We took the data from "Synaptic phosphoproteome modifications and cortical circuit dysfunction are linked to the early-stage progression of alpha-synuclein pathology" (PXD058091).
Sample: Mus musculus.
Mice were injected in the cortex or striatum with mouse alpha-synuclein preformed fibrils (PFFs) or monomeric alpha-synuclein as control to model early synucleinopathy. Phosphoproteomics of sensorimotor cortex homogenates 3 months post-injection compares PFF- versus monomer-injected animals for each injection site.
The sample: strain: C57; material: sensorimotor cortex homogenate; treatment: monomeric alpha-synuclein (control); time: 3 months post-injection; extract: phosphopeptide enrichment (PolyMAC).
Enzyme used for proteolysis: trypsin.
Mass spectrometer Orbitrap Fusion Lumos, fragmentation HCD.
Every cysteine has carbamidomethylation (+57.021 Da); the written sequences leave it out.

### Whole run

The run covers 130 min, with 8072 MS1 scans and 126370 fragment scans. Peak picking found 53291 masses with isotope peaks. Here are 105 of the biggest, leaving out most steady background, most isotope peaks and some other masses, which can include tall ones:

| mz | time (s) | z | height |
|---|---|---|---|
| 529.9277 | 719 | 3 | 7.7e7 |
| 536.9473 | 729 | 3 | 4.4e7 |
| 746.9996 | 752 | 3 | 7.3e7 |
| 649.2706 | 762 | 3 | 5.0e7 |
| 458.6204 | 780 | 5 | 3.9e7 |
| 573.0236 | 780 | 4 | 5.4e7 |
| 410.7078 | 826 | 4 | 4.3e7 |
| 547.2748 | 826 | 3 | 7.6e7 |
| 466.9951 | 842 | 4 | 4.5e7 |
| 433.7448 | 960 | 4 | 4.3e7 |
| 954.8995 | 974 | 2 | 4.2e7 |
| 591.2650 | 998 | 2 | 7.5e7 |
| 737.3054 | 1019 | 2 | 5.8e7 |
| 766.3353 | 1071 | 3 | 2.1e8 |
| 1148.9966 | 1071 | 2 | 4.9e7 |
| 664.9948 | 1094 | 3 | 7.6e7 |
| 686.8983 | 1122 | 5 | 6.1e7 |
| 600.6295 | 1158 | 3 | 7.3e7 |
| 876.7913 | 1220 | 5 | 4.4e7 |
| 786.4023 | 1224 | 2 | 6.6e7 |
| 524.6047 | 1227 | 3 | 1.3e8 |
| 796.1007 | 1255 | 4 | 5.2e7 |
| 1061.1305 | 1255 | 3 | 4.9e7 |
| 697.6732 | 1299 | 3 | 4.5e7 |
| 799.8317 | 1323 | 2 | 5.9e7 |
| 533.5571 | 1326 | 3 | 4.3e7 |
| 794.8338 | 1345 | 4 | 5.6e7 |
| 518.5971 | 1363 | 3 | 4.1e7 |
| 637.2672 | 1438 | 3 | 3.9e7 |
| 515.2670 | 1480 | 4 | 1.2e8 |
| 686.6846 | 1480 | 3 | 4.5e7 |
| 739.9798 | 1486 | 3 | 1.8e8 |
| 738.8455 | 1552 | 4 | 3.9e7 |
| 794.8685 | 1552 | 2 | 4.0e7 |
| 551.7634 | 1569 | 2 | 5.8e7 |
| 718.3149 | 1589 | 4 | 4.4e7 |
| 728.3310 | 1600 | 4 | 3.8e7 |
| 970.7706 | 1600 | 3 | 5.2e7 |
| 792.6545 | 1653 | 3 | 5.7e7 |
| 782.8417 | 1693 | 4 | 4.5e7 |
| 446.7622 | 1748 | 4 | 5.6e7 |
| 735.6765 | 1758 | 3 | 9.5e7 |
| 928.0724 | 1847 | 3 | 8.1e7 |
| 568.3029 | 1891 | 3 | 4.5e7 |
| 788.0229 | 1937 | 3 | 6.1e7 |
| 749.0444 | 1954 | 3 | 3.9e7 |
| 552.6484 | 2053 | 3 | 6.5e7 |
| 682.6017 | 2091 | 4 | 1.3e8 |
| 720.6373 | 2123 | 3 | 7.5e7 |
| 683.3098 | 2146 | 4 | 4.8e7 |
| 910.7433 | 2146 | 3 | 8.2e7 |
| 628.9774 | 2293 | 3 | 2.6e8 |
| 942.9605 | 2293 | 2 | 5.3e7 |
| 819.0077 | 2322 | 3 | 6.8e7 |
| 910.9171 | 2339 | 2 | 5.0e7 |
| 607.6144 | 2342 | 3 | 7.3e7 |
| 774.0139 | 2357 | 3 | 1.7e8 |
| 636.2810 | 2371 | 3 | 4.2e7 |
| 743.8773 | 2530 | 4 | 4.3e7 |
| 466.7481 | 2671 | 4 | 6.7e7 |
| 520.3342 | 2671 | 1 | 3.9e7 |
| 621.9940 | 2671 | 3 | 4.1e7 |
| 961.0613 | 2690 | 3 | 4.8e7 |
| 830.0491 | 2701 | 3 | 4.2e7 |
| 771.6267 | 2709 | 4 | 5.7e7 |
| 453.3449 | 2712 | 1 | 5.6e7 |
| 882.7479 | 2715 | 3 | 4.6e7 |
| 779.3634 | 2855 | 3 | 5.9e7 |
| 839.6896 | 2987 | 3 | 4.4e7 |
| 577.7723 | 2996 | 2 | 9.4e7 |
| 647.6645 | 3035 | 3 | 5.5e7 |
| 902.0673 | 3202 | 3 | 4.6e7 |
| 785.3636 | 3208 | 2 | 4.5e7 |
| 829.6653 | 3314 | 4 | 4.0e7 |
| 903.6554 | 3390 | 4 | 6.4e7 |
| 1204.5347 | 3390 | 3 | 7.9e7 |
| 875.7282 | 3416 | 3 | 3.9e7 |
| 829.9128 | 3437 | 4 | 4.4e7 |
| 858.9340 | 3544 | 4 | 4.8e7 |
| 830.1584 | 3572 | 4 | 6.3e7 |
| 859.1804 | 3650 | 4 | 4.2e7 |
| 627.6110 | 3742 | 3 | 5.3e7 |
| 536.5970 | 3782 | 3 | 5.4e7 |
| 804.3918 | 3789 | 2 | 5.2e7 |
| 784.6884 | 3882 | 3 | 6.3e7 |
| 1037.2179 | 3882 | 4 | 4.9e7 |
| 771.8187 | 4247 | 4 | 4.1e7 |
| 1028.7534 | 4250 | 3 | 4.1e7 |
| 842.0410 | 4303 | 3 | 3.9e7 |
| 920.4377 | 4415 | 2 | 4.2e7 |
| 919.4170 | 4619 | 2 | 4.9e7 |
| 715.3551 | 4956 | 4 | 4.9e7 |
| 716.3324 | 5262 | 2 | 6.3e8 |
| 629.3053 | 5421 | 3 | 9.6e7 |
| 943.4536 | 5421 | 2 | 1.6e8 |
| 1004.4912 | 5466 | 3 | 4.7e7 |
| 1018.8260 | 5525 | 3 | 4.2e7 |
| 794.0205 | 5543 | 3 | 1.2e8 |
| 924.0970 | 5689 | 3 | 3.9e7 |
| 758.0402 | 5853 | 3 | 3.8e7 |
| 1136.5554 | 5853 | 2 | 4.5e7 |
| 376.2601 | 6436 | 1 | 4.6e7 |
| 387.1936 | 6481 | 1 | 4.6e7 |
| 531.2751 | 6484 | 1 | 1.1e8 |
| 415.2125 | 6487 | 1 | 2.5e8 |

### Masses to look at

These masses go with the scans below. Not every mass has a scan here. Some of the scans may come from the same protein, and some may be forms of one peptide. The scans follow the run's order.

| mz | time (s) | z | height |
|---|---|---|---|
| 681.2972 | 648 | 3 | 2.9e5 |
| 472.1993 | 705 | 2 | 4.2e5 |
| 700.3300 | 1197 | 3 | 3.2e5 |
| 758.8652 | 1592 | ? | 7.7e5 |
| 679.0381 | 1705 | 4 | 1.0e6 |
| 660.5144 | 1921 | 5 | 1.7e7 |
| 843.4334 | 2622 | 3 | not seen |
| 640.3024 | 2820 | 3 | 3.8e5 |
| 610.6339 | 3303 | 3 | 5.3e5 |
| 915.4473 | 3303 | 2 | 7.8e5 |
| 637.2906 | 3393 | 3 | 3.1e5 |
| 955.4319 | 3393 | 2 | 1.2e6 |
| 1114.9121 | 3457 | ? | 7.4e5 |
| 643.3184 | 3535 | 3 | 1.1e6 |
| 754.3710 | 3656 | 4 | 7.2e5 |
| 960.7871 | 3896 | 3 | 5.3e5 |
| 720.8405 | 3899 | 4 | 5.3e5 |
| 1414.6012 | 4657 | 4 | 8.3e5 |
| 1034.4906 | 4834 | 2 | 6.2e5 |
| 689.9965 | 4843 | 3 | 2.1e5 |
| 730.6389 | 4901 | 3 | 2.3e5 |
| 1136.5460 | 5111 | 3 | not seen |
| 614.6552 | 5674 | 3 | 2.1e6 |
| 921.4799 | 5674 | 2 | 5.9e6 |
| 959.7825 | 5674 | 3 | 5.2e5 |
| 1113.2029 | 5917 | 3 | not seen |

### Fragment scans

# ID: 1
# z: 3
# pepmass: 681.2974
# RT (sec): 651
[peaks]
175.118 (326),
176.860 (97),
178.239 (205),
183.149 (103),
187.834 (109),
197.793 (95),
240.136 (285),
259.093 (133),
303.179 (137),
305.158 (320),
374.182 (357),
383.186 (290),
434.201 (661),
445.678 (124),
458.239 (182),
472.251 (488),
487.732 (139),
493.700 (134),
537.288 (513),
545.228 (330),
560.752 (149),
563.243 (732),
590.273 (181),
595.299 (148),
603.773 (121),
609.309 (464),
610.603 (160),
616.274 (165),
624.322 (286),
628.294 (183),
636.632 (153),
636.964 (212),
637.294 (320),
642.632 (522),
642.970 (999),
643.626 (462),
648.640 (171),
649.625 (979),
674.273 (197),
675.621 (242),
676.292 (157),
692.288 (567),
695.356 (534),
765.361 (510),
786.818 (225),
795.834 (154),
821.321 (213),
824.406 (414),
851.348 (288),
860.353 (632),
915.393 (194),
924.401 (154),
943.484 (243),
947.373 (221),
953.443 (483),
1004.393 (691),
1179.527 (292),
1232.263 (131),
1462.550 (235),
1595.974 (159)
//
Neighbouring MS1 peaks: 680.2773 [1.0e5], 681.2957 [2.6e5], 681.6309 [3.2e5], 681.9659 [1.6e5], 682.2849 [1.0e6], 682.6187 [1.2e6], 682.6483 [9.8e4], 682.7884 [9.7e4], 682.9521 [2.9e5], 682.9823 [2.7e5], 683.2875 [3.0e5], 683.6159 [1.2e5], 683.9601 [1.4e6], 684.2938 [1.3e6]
Annotation: 175.118: y1 +R, 303.179: y2 +Q, 537.288: y4 +PH, 624.322: y5 +S, 695.356: y6 +A, 824.406: y7 +E, 953.443: y8 +E, 1179.527: y10 +PE, 590.273: y10++, 472.251: b4, 609.309: b5 +H, 305.158: b5++, 545.228: b9++, 674.273: b11++ +EE, 765.361: b7-H3PO4, 383.186: b7-H3PO4++, 560.752: b10-H3PO4++, 648.640: prec-H3PO4+++, 675.621: prec-NH3+++
Candidate sequences:
- RVSEHSS[+79.9663]PEEEASPHQR (confidence 0.55)
- RVSEHS[+79.9663]SPEEEASPHQR (confidence 0.40)

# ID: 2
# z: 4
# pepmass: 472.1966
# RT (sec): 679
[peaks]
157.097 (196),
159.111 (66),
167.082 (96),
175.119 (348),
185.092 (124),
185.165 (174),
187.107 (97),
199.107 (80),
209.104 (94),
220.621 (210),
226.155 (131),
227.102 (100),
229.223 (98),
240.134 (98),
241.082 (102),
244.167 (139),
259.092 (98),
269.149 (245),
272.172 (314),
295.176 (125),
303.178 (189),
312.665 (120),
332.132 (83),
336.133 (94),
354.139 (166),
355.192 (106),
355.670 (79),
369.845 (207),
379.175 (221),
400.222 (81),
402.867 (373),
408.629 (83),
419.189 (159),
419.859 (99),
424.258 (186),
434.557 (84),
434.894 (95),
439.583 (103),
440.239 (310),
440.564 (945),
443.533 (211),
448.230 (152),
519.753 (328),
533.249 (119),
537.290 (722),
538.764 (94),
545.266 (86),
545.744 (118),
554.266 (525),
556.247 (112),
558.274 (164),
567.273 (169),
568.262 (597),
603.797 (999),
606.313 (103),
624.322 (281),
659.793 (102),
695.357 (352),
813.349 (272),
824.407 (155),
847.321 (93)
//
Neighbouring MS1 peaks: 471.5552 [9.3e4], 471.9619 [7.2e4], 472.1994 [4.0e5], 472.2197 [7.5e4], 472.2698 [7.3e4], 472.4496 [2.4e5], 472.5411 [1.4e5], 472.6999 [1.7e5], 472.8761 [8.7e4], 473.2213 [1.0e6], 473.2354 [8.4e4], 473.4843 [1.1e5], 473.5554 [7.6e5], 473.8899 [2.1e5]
Annotation: 175.119: y1 +R, 303.178: y2 +Q, 440.239: y3 +H, 220.621: y3++, 537.290: y4 +P, 269.149: y4++, 624.322: y5 +S, 312.665: y5++, 695.357: y6 +A, 824.407: y7 +E, 187.107: b2 +VS, 606.313: y5-H2O, 847.321: b15-H2O++, 159.111: a2, 336.133: internal SEH-H2O, 354.139: internal SEH
Candidate sequences:
- VSEHSS[+79.9663]PEEEASPHQR (confidence 0.75)
- VSEHS[+79.9663]SPEEEASPHQR (confidence 0.15)

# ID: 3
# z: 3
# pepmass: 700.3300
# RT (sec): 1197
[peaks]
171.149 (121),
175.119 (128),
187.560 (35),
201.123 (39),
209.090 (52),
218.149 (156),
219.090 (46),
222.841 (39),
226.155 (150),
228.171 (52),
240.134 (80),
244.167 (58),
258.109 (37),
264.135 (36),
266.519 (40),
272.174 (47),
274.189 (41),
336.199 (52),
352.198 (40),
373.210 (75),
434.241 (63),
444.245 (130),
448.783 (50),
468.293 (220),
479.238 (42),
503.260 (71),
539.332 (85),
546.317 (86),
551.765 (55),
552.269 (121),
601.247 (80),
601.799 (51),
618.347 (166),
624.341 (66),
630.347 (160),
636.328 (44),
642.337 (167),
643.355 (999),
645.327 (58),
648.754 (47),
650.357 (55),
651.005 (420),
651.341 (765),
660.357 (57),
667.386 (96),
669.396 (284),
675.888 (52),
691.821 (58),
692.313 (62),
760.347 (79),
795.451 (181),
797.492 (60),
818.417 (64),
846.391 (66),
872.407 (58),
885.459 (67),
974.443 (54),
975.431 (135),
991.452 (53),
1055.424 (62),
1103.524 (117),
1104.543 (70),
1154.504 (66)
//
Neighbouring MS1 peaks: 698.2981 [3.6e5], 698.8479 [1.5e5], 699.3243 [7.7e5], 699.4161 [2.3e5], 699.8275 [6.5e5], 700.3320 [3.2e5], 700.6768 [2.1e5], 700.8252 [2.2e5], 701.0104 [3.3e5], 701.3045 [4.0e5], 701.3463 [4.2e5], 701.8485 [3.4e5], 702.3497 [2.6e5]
Annotation: 175.119: y1 +R, 272.174: y2 +P, 258.109: y3++ +Y[+79.9663], 1103.524: y9, 552.269: y9++, 636.328: b6
Candidate sequences:
- RASPHSSGESVAAFSLY[+79.9663]PR (confidence 0.40)
- RASPHSSGESVAAFS[+79.9663]LYPR (confidence 0.25)
- RASPHSSGES[+79.9663]VAAFSLYPR (confidence 0.10)
- RASPHSS[+79.9663]GESVAAFSLYPR (confidence 0.05)

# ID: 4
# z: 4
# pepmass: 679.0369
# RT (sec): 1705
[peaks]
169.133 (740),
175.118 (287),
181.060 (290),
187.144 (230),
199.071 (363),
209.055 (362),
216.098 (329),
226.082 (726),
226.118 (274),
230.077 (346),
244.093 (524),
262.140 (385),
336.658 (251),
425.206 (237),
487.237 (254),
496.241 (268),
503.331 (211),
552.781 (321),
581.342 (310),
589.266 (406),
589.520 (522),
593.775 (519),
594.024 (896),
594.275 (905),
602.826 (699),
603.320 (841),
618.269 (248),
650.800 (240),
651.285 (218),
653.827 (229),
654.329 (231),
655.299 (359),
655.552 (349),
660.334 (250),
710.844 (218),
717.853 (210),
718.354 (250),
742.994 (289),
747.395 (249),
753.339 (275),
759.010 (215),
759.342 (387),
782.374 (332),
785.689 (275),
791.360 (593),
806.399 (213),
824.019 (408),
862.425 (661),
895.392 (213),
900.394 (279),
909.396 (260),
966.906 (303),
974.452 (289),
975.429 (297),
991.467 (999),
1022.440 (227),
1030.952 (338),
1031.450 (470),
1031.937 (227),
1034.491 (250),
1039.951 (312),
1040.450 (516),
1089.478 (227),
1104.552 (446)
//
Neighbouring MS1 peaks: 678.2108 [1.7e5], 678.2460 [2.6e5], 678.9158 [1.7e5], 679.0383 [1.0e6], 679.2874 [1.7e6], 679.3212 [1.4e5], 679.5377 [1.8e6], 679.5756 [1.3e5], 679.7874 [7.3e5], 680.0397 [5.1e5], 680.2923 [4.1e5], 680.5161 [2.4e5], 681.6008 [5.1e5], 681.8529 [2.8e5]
Annotation: 262.140: y2 +DK, 425.206: y3 +Y, 806.399: y7, 602.826: y10++ +KRN, 660.334: y11++ +D, 717.853: y12++ +D, 782.374: y13++ +E, 589.266: y15+++ +SD, 966.906: y16++ +S[+79.9663], 824.019: y21+++, 618.269: y21++++, 244.093: b2 +EN, 975.429: y17-H3PO4++, 1039.951: y18-H3PO4++, 1089.478: y19-H3PO4++, 226.082: b2-H2O, 216.098: a2, 718.354: y12++ isotope, 1040.450: y18-H3PO4++ isotope
Candidate sequences:
- ENPPVEDS[+79.9663]SDEDDKRNPGNLYDK (confidence 0.55)
- ENPPVEDSS[+79.9663]DEDDKRNPGNLYDK (confidence 0.40)

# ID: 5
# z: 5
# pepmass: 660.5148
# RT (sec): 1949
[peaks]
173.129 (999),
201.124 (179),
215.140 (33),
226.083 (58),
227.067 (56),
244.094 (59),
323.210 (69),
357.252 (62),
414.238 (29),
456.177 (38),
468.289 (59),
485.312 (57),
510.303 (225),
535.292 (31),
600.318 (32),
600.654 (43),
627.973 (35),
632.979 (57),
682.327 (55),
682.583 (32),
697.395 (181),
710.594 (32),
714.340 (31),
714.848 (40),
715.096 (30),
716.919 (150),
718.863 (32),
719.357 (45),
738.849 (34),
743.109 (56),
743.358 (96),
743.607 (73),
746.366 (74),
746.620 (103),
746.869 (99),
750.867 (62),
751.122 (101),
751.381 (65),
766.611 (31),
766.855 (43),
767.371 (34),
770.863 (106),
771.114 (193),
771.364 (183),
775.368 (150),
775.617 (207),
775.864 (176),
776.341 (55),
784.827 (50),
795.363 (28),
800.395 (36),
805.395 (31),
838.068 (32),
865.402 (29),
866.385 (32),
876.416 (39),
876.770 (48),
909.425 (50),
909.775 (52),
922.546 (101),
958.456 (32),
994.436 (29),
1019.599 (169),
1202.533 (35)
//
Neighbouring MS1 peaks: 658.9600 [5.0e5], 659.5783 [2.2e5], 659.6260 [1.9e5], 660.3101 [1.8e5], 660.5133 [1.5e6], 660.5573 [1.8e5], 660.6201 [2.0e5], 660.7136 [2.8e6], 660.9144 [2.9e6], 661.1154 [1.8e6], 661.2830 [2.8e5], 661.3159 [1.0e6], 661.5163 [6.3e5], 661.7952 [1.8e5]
Annotation: 357.252: y3 +PLK, 485.312: y4 +Q, 697.395: y6 +PD, 922.546: y8 +PK, 1019.599: y9 +P, 510.303: y9++, 716.919: y13++, 632.979: y16+++ +CHS[+79.9663], 714.340: y18+++ +ED, 838.068: y21+++ +NKE, 201.124: b2 +SL, 468.289: y4-NH3, 173.129: a2, 215.140: internal TL, 226.083: internal EN-H2O, 244.094: internal EN, 323.210: internal KPP, 414.238: internal PTSK, 535.292: internal PPKPD
Candidate sequences:
- SLENETLNKEEDCHS[+79.9663]PTSKPPKPDQPLK (confidence 0.70)
- SLENET[+79.9663]LNKEEDCHSPTSKPPKPDQPLK (confidence 0.15)

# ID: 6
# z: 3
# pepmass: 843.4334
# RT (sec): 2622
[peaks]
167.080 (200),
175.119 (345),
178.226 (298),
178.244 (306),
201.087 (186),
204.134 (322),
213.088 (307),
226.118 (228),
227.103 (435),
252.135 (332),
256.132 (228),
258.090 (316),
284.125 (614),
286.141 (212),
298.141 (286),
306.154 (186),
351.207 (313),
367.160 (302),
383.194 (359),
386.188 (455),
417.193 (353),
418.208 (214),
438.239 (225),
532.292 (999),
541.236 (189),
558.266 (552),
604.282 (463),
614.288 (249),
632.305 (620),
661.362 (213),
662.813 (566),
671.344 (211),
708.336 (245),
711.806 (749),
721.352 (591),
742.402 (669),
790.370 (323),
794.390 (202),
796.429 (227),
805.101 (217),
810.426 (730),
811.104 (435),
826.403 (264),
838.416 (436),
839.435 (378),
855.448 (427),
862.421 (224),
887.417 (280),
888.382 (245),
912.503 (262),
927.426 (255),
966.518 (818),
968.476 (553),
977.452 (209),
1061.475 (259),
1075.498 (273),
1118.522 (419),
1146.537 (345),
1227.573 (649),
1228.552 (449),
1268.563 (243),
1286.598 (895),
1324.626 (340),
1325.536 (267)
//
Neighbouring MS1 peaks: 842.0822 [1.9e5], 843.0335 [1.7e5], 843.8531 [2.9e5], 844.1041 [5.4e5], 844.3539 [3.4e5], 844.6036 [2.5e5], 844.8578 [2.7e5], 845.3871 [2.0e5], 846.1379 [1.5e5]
Annotation: 532.292: y4, 417.193: b3 +MER, 286.141: b5++ +PG, 838.416: b8 +PGI, 966.518: b9 +K, 810.426: b16++, 418.208: y3-NH3, 912.503: y8-H3PO4, 1118.522: b21-H2O++
Candidate sequences:
- MERPGPGIKPGEVVATS[+79.9663]PLPCKK (confidence 0.75)
- MERPGPGIKPGEVVAT[+79.9663]SPLPCKK (confidence 0.15)

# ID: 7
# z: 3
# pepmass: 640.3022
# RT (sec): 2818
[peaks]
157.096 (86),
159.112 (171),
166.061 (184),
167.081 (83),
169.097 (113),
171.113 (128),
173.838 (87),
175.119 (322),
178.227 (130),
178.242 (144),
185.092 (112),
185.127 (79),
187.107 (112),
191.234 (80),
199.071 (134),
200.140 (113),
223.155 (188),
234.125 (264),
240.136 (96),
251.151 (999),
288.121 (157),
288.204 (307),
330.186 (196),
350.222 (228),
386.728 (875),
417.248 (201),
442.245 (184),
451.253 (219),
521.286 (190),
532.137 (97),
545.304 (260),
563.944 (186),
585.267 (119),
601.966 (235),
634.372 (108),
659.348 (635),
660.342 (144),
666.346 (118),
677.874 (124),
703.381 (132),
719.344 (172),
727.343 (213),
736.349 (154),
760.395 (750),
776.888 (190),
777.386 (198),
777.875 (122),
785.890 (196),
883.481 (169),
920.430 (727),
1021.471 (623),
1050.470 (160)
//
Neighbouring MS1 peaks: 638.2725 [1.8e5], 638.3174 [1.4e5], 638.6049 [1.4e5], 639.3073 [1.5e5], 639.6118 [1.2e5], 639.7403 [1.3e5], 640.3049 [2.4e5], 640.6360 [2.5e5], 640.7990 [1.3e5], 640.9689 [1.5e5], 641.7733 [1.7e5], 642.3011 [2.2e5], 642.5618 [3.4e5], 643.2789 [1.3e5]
Annotation: 175.119: y1 +R, 288.204: y2 +L, 417.248: y3 +E, 545.304: y4 +Q, 659.348: y5 +N, 760.395: y6 +T, 920.430: y7 +C, 1021.471: y8 +T, 251.151: b2 +LH, 350.222: b3 +V, 521.286: b5 +GN, 634.372: b6 +I, 736.349: y13-H3PO4++, 785.890: y14-H3PO4++, 703.381: b7-H3PO4, 451.253: b9-H3PO4++, 223.155: a2, 157.096: internal VG
Candidate sequences:
- LHVGNIS[+79.9663]PTCTNQELR (confidence 0.99)

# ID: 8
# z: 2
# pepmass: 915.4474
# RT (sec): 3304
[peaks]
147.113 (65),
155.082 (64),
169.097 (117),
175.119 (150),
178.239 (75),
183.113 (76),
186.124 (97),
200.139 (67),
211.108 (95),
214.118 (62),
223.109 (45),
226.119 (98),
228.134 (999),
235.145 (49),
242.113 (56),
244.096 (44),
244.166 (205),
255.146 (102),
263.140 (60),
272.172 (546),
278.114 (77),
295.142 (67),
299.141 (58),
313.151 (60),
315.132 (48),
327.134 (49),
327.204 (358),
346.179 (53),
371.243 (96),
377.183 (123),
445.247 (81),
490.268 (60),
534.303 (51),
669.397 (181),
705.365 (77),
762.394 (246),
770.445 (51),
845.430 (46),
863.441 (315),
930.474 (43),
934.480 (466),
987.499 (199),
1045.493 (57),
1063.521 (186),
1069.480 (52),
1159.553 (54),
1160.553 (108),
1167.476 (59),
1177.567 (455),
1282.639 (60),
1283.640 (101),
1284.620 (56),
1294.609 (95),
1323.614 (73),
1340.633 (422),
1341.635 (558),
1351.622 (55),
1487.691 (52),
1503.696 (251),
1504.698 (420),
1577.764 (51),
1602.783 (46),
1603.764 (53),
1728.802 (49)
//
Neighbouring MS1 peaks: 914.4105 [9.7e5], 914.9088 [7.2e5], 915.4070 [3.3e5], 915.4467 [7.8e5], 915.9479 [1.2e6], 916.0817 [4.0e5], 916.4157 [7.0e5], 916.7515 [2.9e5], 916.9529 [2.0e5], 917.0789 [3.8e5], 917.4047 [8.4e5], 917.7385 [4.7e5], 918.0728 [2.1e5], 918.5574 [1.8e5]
Annotation: 175.119: y1 +R, 272.172: y2 +P, 371.243: y3 +V, 534.303: y4 +Y, 705.365: y6 +GN, 762.394: y7 +G, 863.441: y8 +T, 934.480: y9 +A, 1063.521: y10 +E, 1177.567: y11 +N, 1340.633: y12 +Y, 1503.696: y13 +Y, 1602.783: y14 +V, 228.134: b2 +IN, 327.204: b3 +V, 490.268: b4 +Y, 255.146: y2-NH3, 845.430: y8-H2O, 1159.553: y11-H2O, 1160.553: y11-NH3, 1323.614: y12-NH3, 211.108: b2-NH3, 200.139: a2, 186.124: internal NV-CO, 214.118: internal NV, 235.145: internal VY-CO, 244.096: internal NE, 263.140: internal VY, 278.114: internal YN, 299.141: internal YY-CO, 315.132: internal NEA, 327.134: internal YY, 377.183: internal NVY, 1341.635: y12 isotope, 1504.698: y13 isotope
Candidate sequences:
- INVYYNEATGGNYVPR (confidence 0.99)

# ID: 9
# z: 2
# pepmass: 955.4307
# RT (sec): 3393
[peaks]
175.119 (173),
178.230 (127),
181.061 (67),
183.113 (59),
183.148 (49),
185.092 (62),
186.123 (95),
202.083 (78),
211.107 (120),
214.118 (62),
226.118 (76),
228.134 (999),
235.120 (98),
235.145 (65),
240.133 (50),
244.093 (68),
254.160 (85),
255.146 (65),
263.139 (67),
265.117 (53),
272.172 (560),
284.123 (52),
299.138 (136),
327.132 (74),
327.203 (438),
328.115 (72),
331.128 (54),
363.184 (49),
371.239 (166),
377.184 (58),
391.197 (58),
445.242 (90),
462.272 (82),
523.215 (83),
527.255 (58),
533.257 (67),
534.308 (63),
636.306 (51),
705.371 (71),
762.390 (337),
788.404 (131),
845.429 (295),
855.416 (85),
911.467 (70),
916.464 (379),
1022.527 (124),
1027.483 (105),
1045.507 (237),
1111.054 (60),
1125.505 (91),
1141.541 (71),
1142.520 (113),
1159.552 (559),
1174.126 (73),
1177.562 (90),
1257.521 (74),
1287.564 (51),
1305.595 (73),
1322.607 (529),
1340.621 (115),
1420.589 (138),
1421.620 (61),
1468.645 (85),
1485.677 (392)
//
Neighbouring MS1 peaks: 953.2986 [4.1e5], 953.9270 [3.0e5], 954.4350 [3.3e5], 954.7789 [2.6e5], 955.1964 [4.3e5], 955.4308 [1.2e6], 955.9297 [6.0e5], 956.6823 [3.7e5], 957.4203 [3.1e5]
Relative to scan 8, the neutral mass is about 79.97 Da heavier. Shared peaks include scan 8's b2, b3, y1, y2, y3, y4, y6 and y7. Shifted by that mass: that scan's y11 to 1257.521, y12 to 1420.589.
Annotation: 175.119: y1 +R, 272.172: y2 +P, 371.239: y3 +V, 534.308: y4 +Y, 705.371: y6 +GN, 762.390: y7 +G, 1257.521: y11, 1420.589: y12 +Y, 228.134: b2 +IN, 327.203: b3 +V, 254.160: y2-H2O, 255.146: y2-NH3, 845.429: y8-H3PO4, 916.464: y9-H3PO4, 1045.507: y10-H3PO4, 1159.552: y11-H3PO4, 1322.607: y12-H3PO4, 1485.677: y13-H3PO4, 211.107: b2-NH3, 636.306: b5-NH3, 186.123: internal NV-CO, 214.118: internal NV, 235.145: internal VY-CO, 244.093: internal NE, 263.139: internal VY, 299.138: internal YY-CO, 327.132: internal YY, 377.184: internal NVY
Candidate sequences:
- INVYYNEAT[+79.9663]GGNYVPR (confidence 0.99)

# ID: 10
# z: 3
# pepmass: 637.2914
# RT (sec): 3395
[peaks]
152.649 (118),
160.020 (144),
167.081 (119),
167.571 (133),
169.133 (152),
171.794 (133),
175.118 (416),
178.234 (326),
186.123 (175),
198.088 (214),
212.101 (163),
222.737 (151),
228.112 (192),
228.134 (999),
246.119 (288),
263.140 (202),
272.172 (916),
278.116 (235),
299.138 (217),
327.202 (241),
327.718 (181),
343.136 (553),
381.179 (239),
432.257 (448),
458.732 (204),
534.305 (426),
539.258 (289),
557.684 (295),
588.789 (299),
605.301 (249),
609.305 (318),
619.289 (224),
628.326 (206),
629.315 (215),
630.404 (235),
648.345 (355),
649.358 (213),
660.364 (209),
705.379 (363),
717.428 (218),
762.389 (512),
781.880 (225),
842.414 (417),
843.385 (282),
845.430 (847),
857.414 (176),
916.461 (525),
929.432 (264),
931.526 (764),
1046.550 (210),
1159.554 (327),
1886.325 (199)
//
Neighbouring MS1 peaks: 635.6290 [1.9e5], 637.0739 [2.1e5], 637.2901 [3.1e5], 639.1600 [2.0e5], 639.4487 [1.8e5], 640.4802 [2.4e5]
The same neutral mass as scan 9, in a different charge state and at about the same time. The peaks in common include scan 9's b2, b3, y1, y2, y4 and y7.
Annotation: 175.118: y1 +R, 272.172: y2 +P, 186.123: y3++ +V, 534.305: y4 +Y, 648.345: y5 +N, 762.389: y7 +GG, 228.134: b2 +IN, 327.202: b3 +V, 845.430: y8-H3PO4, 916.461: y9-H3PO4, 458.732: y9-H3PO4++, 1159.554: y11-H3PO4
Candidate sequences:
- INVYYNEAT[+79.9663]GGNYVPR (confidence 0.99)

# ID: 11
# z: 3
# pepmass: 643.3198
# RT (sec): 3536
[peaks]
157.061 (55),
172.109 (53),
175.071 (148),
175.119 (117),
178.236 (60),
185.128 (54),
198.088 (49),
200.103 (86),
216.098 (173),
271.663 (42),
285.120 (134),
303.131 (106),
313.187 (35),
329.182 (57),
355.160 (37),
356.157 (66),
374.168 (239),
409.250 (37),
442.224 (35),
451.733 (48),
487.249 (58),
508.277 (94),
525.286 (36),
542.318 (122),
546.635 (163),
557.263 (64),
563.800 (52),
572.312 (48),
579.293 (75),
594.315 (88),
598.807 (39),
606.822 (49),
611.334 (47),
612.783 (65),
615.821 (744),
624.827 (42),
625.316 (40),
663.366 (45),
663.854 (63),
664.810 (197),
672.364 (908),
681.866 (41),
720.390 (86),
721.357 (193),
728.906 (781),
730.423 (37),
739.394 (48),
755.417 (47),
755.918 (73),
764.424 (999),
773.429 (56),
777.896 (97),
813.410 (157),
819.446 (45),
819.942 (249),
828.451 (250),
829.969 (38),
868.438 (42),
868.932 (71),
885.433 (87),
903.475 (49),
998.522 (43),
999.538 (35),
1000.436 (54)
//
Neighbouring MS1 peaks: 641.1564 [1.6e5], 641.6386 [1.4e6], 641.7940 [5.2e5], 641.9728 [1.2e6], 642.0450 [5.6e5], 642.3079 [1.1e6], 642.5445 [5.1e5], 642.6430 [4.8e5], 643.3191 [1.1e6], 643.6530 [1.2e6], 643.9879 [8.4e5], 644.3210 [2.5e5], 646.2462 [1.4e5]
Annotation: 175.119: y1 +R, 542.318: y4 +PNR, 271.663: y4++, 355.160: y5++ +S[+79.9663], 1000.436: y7 +YQ, 557.263: y8++ +L, 664.810: y10++ +SQ, 721.357: y11++ +L, 777.896: y12++ +L, 813.410: y13++ +A, 175.071: b2 +SS, 303.131: b3 +Q, 374.168: b4 +A, 487.249: b5 +L, 525.286: y4-NH3, 611.334: y5-H3PO4, 739.394: y6-H3PO4, 451.733: y7-H3PO4++, 508.277: y8-H3PO4++, 572.312: y9-H3PO4++, 612.783: y9-NH3++, 615.821: y10-H3PO4++, 672.364: y11-H3PO4++, 728.906: y12-H3PO4++, 764.424: y13-H3PO4++, 828.451: y14-H3PO4++, 868.438: y14-H2O++, 868.932: y14-NH3++, 157.061: b2-H2O, 285.120: b3-H2O, 356.157: b4-H2O, 172.109: internal QA-CO, 185.128: internal AL, 198.088: internal SQ-H2O, 200.103: internal QA, 216.098: internal SQ, 313.187: internal QAL, 329.182: internal LSQ
Candidate sequences:
- SSQALLSQLYQS[+79.9663]PNRR (confidence 0.99)

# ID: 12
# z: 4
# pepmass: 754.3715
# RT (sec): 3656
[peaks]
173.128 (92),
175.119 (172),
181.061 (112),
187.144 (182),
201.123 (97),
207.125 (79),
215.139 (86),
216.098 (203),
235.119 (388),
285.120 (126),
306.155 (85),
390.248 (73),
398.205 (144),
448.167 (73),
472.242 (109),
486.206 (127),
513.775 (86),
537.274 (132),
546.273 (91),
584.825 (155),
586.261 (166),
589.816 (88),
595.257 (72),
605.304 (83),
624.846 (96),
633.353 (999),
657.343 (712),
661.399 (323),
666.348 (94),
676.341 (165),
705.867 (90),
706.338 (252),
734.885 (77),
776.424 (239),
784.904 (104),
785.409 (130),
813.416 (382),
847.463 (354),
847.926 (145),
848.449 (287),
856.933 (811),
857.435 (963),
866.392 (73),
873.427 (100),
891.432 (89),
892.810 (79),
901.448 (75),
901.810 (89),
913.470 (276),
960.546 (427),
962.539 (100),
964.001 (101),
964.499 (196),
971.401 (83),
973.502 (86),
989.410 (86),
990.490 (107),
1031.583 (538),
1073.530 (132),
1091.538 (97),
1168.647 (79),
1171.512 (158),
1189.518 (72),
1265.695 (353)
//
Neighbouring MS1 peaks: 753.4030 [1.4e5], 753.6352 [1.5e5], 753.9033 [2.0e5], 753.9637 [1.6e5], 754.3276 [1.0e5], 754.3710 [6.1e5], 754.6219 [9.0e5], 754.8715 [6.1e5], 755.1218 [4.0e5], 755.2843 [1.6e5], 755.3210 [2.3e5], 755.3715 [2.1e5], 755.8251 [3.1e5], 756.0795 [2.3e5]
Annotation: 175.119: y1 +R, 390.248: y3 +SK, 661.399: y6 +SAL, 776.424: y7 +D, 847.463: y8 +A, 960.546: y9 +L, 1031.583: y10 +A, 1168.647: y11 +H, 584.825: y11++, 1265.695: y12 +P, 633.353: y12++, 784.904: y15++ +TSD, 813.416: y16++ +G, 856.933: y17++ +S, 913.470: y18++ +L, 964.001: y19++ +T, 216.098: b2 +SQ, 989.410: b9, 1189.518: b11 +VT, 847.926: y17-H2O++, 285.120: b3-H3PO4, 398.205: b4-H3PO4, 891.432: b9-H3PO4, 971.401: b9-H2O, 486.206: b9-H2O++, 990.490: b10-H3PO4, 1091.538: b11-H3PO4, 1171.512: b11-H2O, 546.273: b11-H3PO4++, 586.261: b11-H2O++, 866.392: b17-H2O++, 173.128: internal TV-CO, 187.144: internal TL-CO, 201.123: internal TV, 207.125: internal PH-CO, 215.139: internal TL, 235.119: internal PH, 306.155: internal PHA, 605.304: internal PHALAD, 785.409: y15++ isotope, 857.435: y17++ isotope, 964.499: y19++ isotope
Candidate sequences:
- SQS[+79.9663]LPHSATVTLSGTSDPHALADSALSKR (confidence 0.80)
- SQSLPHS[+79.9663]ATVTLSGTSDPHALADSALSKR (confidence 0.10)

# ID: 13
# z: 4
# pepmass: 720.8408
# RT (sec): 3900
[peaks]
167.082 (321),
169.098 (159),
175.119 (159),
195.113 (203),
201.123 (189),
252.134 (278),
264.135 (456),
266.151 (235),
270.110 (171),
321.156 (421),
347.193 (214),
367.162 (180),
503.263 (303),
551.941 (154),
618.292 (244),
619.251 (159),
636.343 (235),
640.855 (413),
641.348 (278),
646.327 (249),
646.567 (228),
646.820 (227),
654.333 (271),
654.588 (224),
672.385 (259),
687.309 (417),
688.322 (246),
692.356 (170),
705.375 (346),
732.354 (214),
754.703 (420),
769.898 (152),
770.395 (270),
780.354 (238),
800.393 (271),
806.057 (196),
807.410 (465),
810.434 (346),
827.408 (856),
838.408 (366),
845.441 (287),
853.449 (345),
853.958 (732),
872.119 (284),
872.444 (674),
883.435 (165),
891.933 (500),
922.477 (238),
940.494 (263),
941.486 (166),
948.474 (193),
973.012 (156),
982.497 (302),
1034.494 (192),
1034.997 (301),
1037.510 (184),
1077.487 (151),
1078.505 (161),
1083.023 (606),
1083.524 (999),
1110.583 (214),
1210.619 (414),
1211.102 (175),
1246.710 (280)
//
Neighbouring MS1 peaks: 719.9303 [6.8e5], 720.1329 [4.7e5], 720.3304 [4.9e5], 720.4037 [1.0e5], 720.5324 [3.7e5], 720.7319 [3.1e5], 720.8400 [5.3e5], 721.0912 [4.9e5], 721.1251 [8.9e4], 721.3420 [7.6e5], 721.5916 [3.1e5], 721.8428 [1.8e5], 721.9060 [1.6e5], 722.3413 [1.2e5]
Annotation: 347.193: y3 +AEK, 732.354: y6 +QQE, 845.441: y7 +L, 982.497: y8 +H, 1110.583: y9 +K, 640.855: y11++ +GL, 705.375: y12++ +E, 769.898: y13++ +E, 827.408: y14++ +D, 551.941: y14+++, 891.933: y15++ +E, 948.474: y16++ +L, 1034.494: y18++ +GD, 1083.023: y19++ +P, 754.703: y20+++ +P, 806.057: y22+++ +PG, 838.408: y23+++ +P, 201.123: b2 +IS, 619.251: b6, 252.134: internal PPG, 270.110: internal PGD, 367.162: internal PPGD, 503.263: internal PPGPPG, 770.395: y13++ isotope, 1034.997: y18++ isotope, 1083.524: y19++ isotope
Candidate sequences:
- ISS[+79.9663]PPGPPGDLEDEEGLKHLQQEAEK (confidence 0.95)

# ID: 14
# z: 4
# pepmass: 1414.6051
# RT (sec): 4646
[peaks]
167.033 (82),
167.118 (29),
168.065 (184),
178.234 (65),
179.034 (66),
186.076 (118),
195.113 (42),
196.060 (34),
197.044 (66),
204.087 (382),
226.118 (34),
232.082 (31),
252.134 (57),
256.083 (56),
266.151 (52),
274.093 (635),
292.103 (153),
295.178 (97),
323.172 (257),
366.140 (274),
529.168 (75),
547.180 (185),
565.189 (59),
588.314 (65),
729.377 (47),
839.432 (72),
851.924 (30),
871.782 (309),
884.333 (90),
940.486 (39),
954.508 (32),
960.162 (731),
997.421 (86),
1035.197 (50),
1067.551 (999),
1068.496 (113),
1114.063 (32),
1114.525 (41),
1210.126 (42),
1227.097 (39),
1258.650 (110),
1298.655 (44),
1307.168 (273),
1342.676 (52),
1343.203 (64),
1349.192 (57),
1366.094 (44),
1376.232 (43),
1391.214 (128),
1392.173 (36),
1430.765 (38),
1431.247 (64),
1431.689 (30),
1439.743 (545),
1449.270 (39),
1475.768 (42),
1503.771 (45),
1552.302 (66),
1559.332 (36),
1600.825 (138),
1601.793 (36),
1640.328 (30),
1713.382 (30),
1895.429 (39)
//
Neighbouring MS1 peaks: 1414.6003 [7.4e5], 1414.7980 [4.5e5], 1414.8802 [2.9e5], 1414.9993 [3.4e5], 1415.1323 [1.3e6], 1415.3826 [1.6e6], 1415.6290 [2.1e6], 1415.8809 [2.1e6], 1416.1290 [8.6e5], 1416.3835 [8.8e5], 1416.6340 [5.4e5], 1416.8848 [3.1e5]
Annotation: none made
Candidate sequences: unidentified

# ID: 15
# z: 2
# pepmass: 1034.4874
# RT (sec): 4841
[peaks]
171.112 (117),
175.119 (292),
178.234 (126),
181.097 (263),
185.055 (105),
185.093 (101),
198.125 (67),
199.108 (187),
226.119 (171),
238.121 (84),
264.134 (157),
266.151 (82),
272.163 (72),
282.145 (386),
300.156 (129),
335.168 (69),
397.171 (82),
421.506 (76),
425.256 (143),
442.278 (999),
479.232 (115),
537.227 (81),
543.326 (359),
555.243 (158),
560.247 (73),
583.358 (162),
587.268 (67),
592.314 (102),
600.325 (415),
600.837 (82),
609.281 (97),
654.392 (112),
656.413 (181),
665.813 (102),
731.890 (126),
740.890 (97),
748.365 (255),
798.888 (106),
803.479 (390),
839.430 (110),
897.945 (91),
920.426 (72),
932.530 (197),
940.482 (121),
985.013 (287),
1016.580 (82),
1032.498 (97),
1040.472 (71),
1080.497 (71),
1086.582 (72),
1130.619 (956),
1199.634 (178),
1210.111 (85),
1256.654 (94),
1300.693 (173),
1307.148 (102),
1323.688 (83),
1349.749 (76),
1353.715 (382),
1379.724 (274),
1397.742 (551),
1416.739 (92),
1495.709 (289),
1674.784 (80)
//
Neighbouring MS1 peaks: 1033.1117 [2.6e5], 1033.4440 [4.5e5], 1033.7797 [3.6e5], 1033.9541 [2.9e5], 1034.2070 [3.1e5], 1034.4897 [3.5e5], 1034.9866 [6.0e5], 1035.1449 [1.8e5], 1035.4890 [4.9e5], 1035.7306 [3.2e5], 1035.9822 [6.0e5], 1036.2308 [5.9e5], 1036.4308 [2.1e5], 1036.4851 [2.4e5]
Annotation: 175.119: y1 +R, 442.278: y4 +PGL, 543.326: y5 +T, 656.413: y6 +L, 803.479: y7 +F, 932.530: y8 +E, 1130.619: y10 +PT, 1495.709: y13 +PTS[+79.9663], 748.365: y13++, 798.888: y14++ +T, 897.945: y16++ +PT, 425.256: y4-NH3, 1199.634: y11-H3PO4, 600.325: y11-H3PO4++, 1300.693: y12-H3PO4, 1397.742: y13-H3PO4, 185.055: b2-H2O, 555.243: b6-H2O, 171.112: internal GL, 181.097: internal PT-H2O, 199.108: internal PT, 282.145: internal PTT-H2O, 300.156: internal PTT
Candidate sequences:
- DSAPTTPTS[+79.9663]PTEFLTPGLR (confidence 0.98)

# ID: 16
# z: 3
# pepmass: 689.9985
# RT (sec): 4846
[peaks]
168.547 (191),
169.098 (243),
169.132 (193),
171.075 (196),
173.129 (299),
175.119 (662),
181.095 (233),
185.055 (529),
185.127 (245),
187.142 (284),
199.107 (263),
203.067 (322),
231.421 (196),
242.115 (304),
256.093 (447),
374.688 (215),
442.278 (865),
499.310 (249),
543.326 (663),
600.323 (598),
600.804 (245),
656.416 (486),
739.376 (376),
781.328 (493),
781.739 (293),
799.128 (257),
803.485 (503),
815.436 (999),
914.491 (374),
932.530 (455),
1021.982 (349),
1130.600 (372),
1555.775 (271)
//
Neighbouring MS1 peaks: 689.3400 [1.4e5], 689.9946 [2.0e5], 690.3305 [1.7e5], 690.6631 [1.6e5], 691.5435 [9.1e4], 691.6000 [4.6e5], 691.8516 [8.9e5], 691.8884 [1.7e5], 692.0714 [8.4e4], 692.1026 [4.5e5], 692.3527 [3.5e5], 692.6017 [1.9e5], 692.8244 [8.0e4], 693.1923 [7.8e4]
Same neutral mass as scan 15, in a different charge state and at about the same time. Shared peaks include scan 15's y1, y4, y5, y6, y7, y8 and y10.
Annotation: 175.119: y1 +R, 442.278: y4 +PGL, 543.326: y5 +T, 656.416: y6 +L, 803.485: y7 +F, 932.530: y8 +E, 1130.600: y10 +PT, 203.067: b2 +DS, 914.491: y8-H2O, 600.323: y11-H3PO4++, 185.055: b2-H2O, 256.093: b3-H2O, 169.098: internal AP, 199.107: internal PT
Candidate sequences:
- DSAPTTPTS[+79.9663]PTEFLTPGLR (confidence 0.80)

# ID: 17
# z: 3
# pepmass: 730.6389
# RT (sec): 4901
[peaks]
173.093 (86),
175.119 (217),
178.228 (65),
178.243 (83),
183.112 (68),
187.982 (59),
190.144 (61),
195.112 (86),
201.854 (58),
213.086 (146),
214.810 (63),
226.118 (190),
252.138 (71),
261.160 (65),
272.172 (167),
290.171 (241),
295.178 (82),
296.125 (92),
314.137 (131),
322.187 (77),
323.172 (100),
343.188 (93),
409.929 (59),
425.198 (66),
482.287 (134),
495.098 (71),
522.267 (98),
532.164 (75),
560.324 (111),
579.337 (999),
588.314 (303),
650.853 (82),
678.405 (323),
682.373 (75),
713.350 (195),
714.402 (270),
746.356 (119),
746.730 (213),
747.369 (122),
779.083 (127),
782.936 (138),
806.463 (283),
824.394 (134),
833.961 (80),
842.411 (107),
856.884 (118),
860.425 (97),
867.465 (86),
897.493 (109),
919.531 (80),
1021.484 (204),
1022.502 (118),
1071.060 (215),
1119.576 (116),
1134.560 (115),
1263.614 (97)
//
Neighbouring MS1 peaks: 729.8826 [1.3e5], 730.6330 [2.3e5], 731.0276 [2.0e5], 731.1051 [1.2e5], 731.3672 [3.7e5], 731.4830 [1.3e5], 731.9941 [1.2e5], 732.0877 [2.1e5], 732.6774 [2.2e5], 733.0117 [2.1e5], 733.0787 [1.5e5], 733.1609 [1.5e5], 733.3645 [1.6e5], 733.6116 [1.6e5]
Annotation: 175.119: y1 +R, 272.172: y2 +P, 522.267: y4 +SY, 746.356: y6 +SH, 1021.484: y8 +FQ, 1134.560: y9 +L, 713.350: y12++ +YGA, 856.884: y15++ +DGD
Candidate sequences:
- YS[+79.9663]FDGDYGALFQSHSYPR (confidence 0.80)
- Y[+79.9663]SFDGDYGALFQSHSYPR (confidence 0.10)

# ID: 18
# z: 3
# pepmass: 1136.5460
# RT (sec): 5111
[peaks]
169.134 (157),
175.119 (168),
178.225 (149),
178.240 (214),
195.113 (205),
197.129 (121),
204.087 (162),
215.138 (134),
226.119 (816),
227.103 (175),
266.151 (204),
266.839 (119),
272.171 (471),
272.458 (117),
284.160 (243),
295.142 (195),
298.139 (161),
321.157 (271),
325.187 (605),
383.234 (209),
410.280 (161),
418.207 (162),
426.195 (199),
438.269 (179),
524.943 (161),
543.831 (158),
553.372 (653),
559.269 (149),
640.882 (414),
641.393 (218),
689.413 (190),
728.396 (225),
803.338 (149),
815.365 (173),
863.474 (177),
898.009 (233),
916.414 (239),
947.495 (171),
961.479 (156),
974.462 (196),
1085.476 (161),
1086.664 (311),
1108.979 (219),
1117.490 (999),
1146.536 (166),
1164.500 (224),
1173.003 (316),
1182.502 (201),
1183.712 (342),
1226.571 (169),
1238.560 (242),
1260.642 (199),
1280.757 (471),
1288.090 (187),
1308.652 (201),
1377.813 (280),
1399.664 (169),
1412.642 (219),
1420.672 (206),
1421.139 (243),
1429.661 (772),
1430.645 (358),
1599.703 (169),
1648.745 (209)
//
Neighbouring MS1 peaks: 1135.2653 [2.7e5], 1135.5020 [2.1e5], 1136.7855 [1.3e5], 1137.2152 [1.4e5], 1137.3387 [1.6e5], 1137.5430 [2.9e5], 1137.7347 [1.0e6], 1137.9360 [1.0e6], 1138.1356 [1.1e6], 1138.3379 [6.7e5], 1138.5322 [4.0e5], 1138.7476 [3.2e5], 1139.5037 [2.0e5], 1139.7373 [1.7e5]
Annotation: 553.372: y5, 1086.664: y10, 543.831: y10++, 1183.712: y11 +P, 1280.757: y12 +P, 640.882: y12++, 1377.813: y13 +P, 689.413: y13++, 974.462: b9, 1146.536: b11 +AT, 438.269: y8-NH3++, 898.009: y18-H3PO4++
Candidate sequences:
- YSVHSIDTAATSTT[+79.9663]PPGS[+79.9663]PPPPPPLPEPPVLK (confidence 0.55)
- YSVHSIDTAATS[+79.9663]TTPPGS[+79.9663]PPPPPPLPEPPVLK (confidence 0.15)
- YSVHSIDTAATST[+79.9663]TPPGS[+79.9663]PPPPPPLPEPPVLK (confidence 0.10)

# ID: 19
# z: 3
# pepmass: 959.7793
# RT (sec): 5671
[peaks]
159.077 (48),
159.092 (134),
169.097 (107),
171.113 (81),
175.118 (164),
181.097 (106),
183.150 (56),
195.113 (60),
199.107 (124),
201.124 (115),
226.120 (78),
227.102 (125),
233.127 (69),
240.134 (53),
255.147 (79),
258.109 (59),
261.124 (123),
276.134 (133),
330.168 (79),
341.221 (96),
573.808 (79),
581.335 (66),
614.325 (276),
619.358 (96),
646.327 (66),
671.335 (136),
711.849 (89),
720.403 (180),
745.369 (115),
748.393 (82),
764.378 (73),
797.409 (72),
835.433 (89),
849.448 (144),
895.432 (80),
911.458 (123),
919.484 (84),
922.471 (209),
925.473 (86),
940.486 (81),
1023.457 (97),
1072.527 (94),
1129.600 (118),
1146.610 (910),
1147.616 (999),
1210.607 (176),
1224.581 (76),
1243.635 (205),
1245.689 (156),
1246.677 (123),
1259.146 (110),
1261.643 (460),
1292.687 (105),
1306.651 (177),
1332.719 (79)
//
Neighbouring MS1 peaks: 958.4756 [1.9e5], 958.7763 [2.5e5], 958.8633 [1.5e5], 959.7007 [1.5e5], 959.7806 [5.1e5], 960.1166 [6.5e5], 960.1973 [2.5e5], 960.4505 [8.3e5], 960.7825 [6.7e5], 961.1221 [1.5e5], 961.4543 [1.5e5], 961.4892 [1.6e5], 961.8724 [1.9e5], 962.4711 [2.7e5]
Annotation: 175.118: y1 +R, 619.358: y5, 720.403: y6 +T, 849.448: y7 +E, 1146.610: y10 +PTV, 573.808: y10++, 1245.689: y11 +V, 159.077: b2 +AS, 1129.600: y10-NH3, 330.168: internal TVE, 341.221: internal QIV, 1147.616: y10 isotope
Candidate sequences:
- ASS[+79.9663]PCQEFEQFQIVPTVETPYLAR (confidence 0.85)

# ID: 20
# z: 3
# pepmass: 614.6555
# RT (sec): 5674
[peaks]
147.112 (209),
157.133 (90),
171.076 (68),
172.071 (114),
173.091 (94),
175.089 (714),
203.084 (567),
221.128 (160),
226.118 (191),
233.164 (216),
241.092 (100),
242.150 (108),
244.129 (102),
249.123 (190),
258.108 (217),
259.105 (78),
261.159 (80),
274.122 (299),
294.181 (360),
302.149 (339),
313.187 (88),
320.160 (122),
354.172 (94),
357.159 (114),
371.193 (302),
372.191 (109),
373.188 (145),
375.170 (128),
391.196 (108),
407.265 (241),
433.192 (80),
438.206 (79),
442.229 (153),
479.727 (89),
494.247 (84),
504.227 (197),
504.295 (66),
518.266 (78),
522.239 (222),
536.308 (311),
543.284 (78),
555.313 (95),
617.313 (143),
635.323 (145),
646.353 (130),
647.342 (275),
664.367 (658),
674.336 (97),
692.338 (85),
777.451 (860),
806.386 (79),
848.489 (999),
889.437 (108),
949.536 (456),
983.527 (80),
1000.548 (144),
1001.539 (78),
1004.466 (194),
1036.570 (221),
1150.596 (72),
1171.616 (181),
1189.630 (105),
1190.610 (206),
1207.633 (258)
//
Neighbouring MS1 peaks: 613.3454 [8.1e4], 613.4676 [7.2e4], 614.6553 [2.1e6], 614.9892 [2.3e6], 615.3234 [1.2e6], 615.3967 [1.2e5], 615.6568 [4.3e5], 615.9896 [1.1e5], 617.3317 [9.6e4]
Annotation: 147.112: y1 +K, 294.181: y2 +F, 407.265: y3 +L, 536.308: y4 +E, 664.367: y5 +Q, 777.451: y6 +I, 848.489: y7 +A, 949.536: y8 +T, 1036.570: y9 +S, 1207.633: y11 +GN, 203.084: b2 +MA, 274.122: b3 +A, 375.170: b4 +T, 522.239: b5 +F, 635.323: b6 +I, 692.338: b7 +G, 806.386: b8 +N, 646.353: y5-H2O, 647.342: y5-NH3, 1189.630: y11-H2O, 1190.610: y11-NH3, 357.159: b4-H2O, 504.227: b5-H2O, 617.313: b6-H2O, 674.336: b7-H2O, 175.089: a2, 494.247: a5, 172.071: internal GN, 173.091: internal AT, 221.128: internal TF-CO, 226.118: internal AAT-H2O, 233.164: internal FI-CO, 241.092: internal GNS-H2O, 242.150: internal IQ, 244.129: internal AAT, 249.123: internal TF, 258.108: internal QE, 259.105: internal GNS, 261.159: internal FI, 302.149: internal ATF-H2O, 313.187: internal AIQ, 320.160: internal ATF, 371.193: internal IQE, 391.196: internal AATF, 442.229: internal AIQE
Candidate sequences:
- MAATFIGNSTAIQELFK (confidence 0.99)

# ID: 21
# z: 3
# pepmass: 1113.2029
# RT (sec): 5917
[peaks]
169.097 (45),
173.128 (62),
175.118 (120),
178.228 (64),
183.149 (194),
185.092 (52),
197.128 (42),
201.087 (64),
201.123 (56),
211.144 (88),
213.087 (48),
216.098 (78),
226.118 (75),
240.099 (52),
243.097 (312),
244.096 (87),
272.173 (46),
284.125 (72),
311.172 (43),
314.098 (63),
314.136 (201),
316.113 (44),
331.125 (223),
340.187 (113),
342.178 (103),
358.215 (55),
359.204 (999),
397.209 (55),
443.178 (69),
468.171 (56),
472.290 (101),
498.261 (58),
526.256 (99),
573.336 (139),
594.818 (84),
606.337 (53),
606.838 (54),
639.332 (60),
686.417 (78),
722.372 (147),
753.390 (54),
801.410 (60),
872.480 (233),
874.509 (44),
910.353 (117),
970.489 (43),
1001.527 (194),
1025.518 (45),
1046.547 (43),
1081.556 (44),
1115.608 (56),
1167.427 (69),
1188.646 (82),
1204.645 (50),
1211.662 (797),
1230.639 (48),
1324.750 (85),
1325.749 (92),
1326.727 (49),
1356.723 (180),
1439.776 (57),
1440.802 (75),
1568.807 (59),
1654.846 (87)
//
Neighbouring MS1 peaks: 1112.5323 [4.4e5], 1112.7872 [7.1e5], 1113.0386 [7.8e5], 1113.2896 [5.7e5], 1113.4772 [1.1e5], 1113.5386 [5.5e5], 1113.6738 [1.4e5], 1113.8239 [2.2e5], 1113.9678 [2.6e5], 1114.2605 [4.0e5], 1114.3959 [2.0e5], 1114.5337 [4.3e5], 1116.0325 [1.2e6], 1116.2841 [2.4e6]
Annotation: 175.118: y1 +R, 1211.662: y9, 606.337: y9++, 1324.750: y10 +I, 753.390: y11++ +T[+79.9663], 970.489: y15++, 201.123: a2, 606.838: y9++ isotope, 1325.749: y10 isotope
Candidate sequences:
- LDETGNLMISEGHFASET[+79.9663]IRTRLMELHR selected as M+1 (confidence 0.25)
- LDETGNLMISEGHFAS[+79.9663]ETIRTRLMELHR selected as M+1 (confidence 0.10)
- LDET[+79.9663]GNLMISEGHFASETIRTRLMELHR selected as M+1 (confidence 0.10)
- LDETGNLMISEGHFASETIRT[+79.9663]RLMELHR selected as M+1 (confidence 0.05)

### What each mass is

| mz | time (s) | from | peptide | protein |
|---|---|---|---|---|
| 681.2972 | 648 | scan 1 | RVSEHSS[+79.9663]PEEEASPHQR (site uncertain) | Ppp1r1b |
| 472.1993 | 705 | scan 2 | VSEHSS[+79.9663]PEEEASPHQR (site uncertain) | Ppp1r1b |
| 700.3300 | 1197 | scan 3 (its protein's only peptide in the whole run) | RASPHSSGESVAAFSLY[+79.9663]PR (site uncertain) | Hcn4 (rests on one peptide) |
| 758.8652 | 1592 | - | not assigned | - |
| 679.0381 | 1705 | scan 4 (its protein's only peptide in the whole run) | ENPPVEDS[+79.9663]SDEDDKRNPGNLYDK (site uncertain) | Stt3b (rests on one peptide) |
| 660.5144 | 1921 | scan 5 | SLENETLNKEEDCHS[+79.9663]PTSKPPKPDQPLK (site uncertain) | Eif4b |
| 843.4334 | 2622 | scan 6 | MERPGPGIKPGEVVATS[+79.9663]PLPCKK (site uncertain) | Isyna1 |
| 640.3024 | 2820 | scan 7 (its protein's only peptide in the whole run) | LHVGNIS[+79.9663]PTCTNQELR | Rbm4b (or a close relative) (rests on one peptide) |
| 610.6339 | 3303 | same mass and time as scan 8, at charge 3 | INVYYNEATGGNYVPR | Tubb4a |
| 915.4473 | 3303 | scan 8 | INVYYNEATGGNYVPR | Tubb4a |
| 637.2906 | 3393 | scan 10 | INVYYNEAT[+79.9663]GGNYVPR | Tubb4a |
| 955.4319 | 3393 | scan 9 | INVYYNEAT[+79.9663]GGNYVPR | Tubb4a |
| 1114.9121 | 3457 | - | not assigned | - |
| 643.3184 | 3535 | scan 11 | SSQALLSQLYQS[+79.9663]PNRR | Elavl4 |
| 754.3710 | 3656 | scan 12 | SQS[+79.9663]LPHSATVTLSGTSDPHALADSALSKR (site uncertain) | Tbc1d22a |
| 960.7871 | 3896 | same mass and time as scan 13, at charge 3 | ISS[+79.9663]PPGPPGDLEDEEGLKHLQQEAEK | Gigyf1 |
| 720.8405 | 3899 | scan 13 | ISS[+79.9663]PPGPPGDLEDEEGLKHLQQEAEK | Gigyf1 |
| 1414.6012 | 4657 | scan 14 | not assigned | - |
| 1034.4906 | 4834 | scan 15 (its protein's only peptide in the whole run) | DSAPTTPTS[+79.9663]PTEFLTPGLR | Sacs (rests on one peptide) |
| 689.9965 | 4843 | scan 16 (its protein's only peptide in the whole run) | DSAPTTPTS[+79.9663]PTEFLTPGLR (uncertain) | Sacs, if the peptide is right (rests on one peptide) |
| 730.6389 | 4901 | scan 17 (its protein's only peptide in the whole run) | YS[+79.9663]FDGDYGALFQSHSYPR (site uncertain) | Lrfn1 (rests on one peptide) |
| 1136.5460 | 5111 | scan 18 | YSVHSIDTAATSTT[+79.9663]PPGS[+79.9663]PPPPPPLPEPPVLK (uncertain) | Dido1, if the peptide is right |
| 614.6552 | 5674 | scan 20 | MAATFIGNSTAIQELFK | Tubb4a |
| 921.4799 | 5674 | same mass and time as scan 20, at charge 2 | MAATFIGNSTAIQELFK | Tubb4a |
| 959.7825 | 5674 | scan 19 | ASS[+79.9663]PCQEFEQFQIVPTVETPYLAR | Kif1b |
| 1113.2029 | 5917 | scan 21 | LDETGNLMISEGHFASET[+79.9663]IRTRLMELHR selected as M+1 (only a guess) | Sptan1, if the peptide is right |

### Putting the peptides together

- Scans 1 and 2: 2 peptides of Protein phosphatase 1 regulatory subunit 1B (Ppp1r1b, Q60829). These scans cover residues 40-56 of its 194 residues.
- Scans 8, 9, 10 and 20: 2 peptides of Tubulin beta-4A chain (Tubb4a, Q9D6F9). These scans cover residues 47-62 and 363-379 of its 444 residues.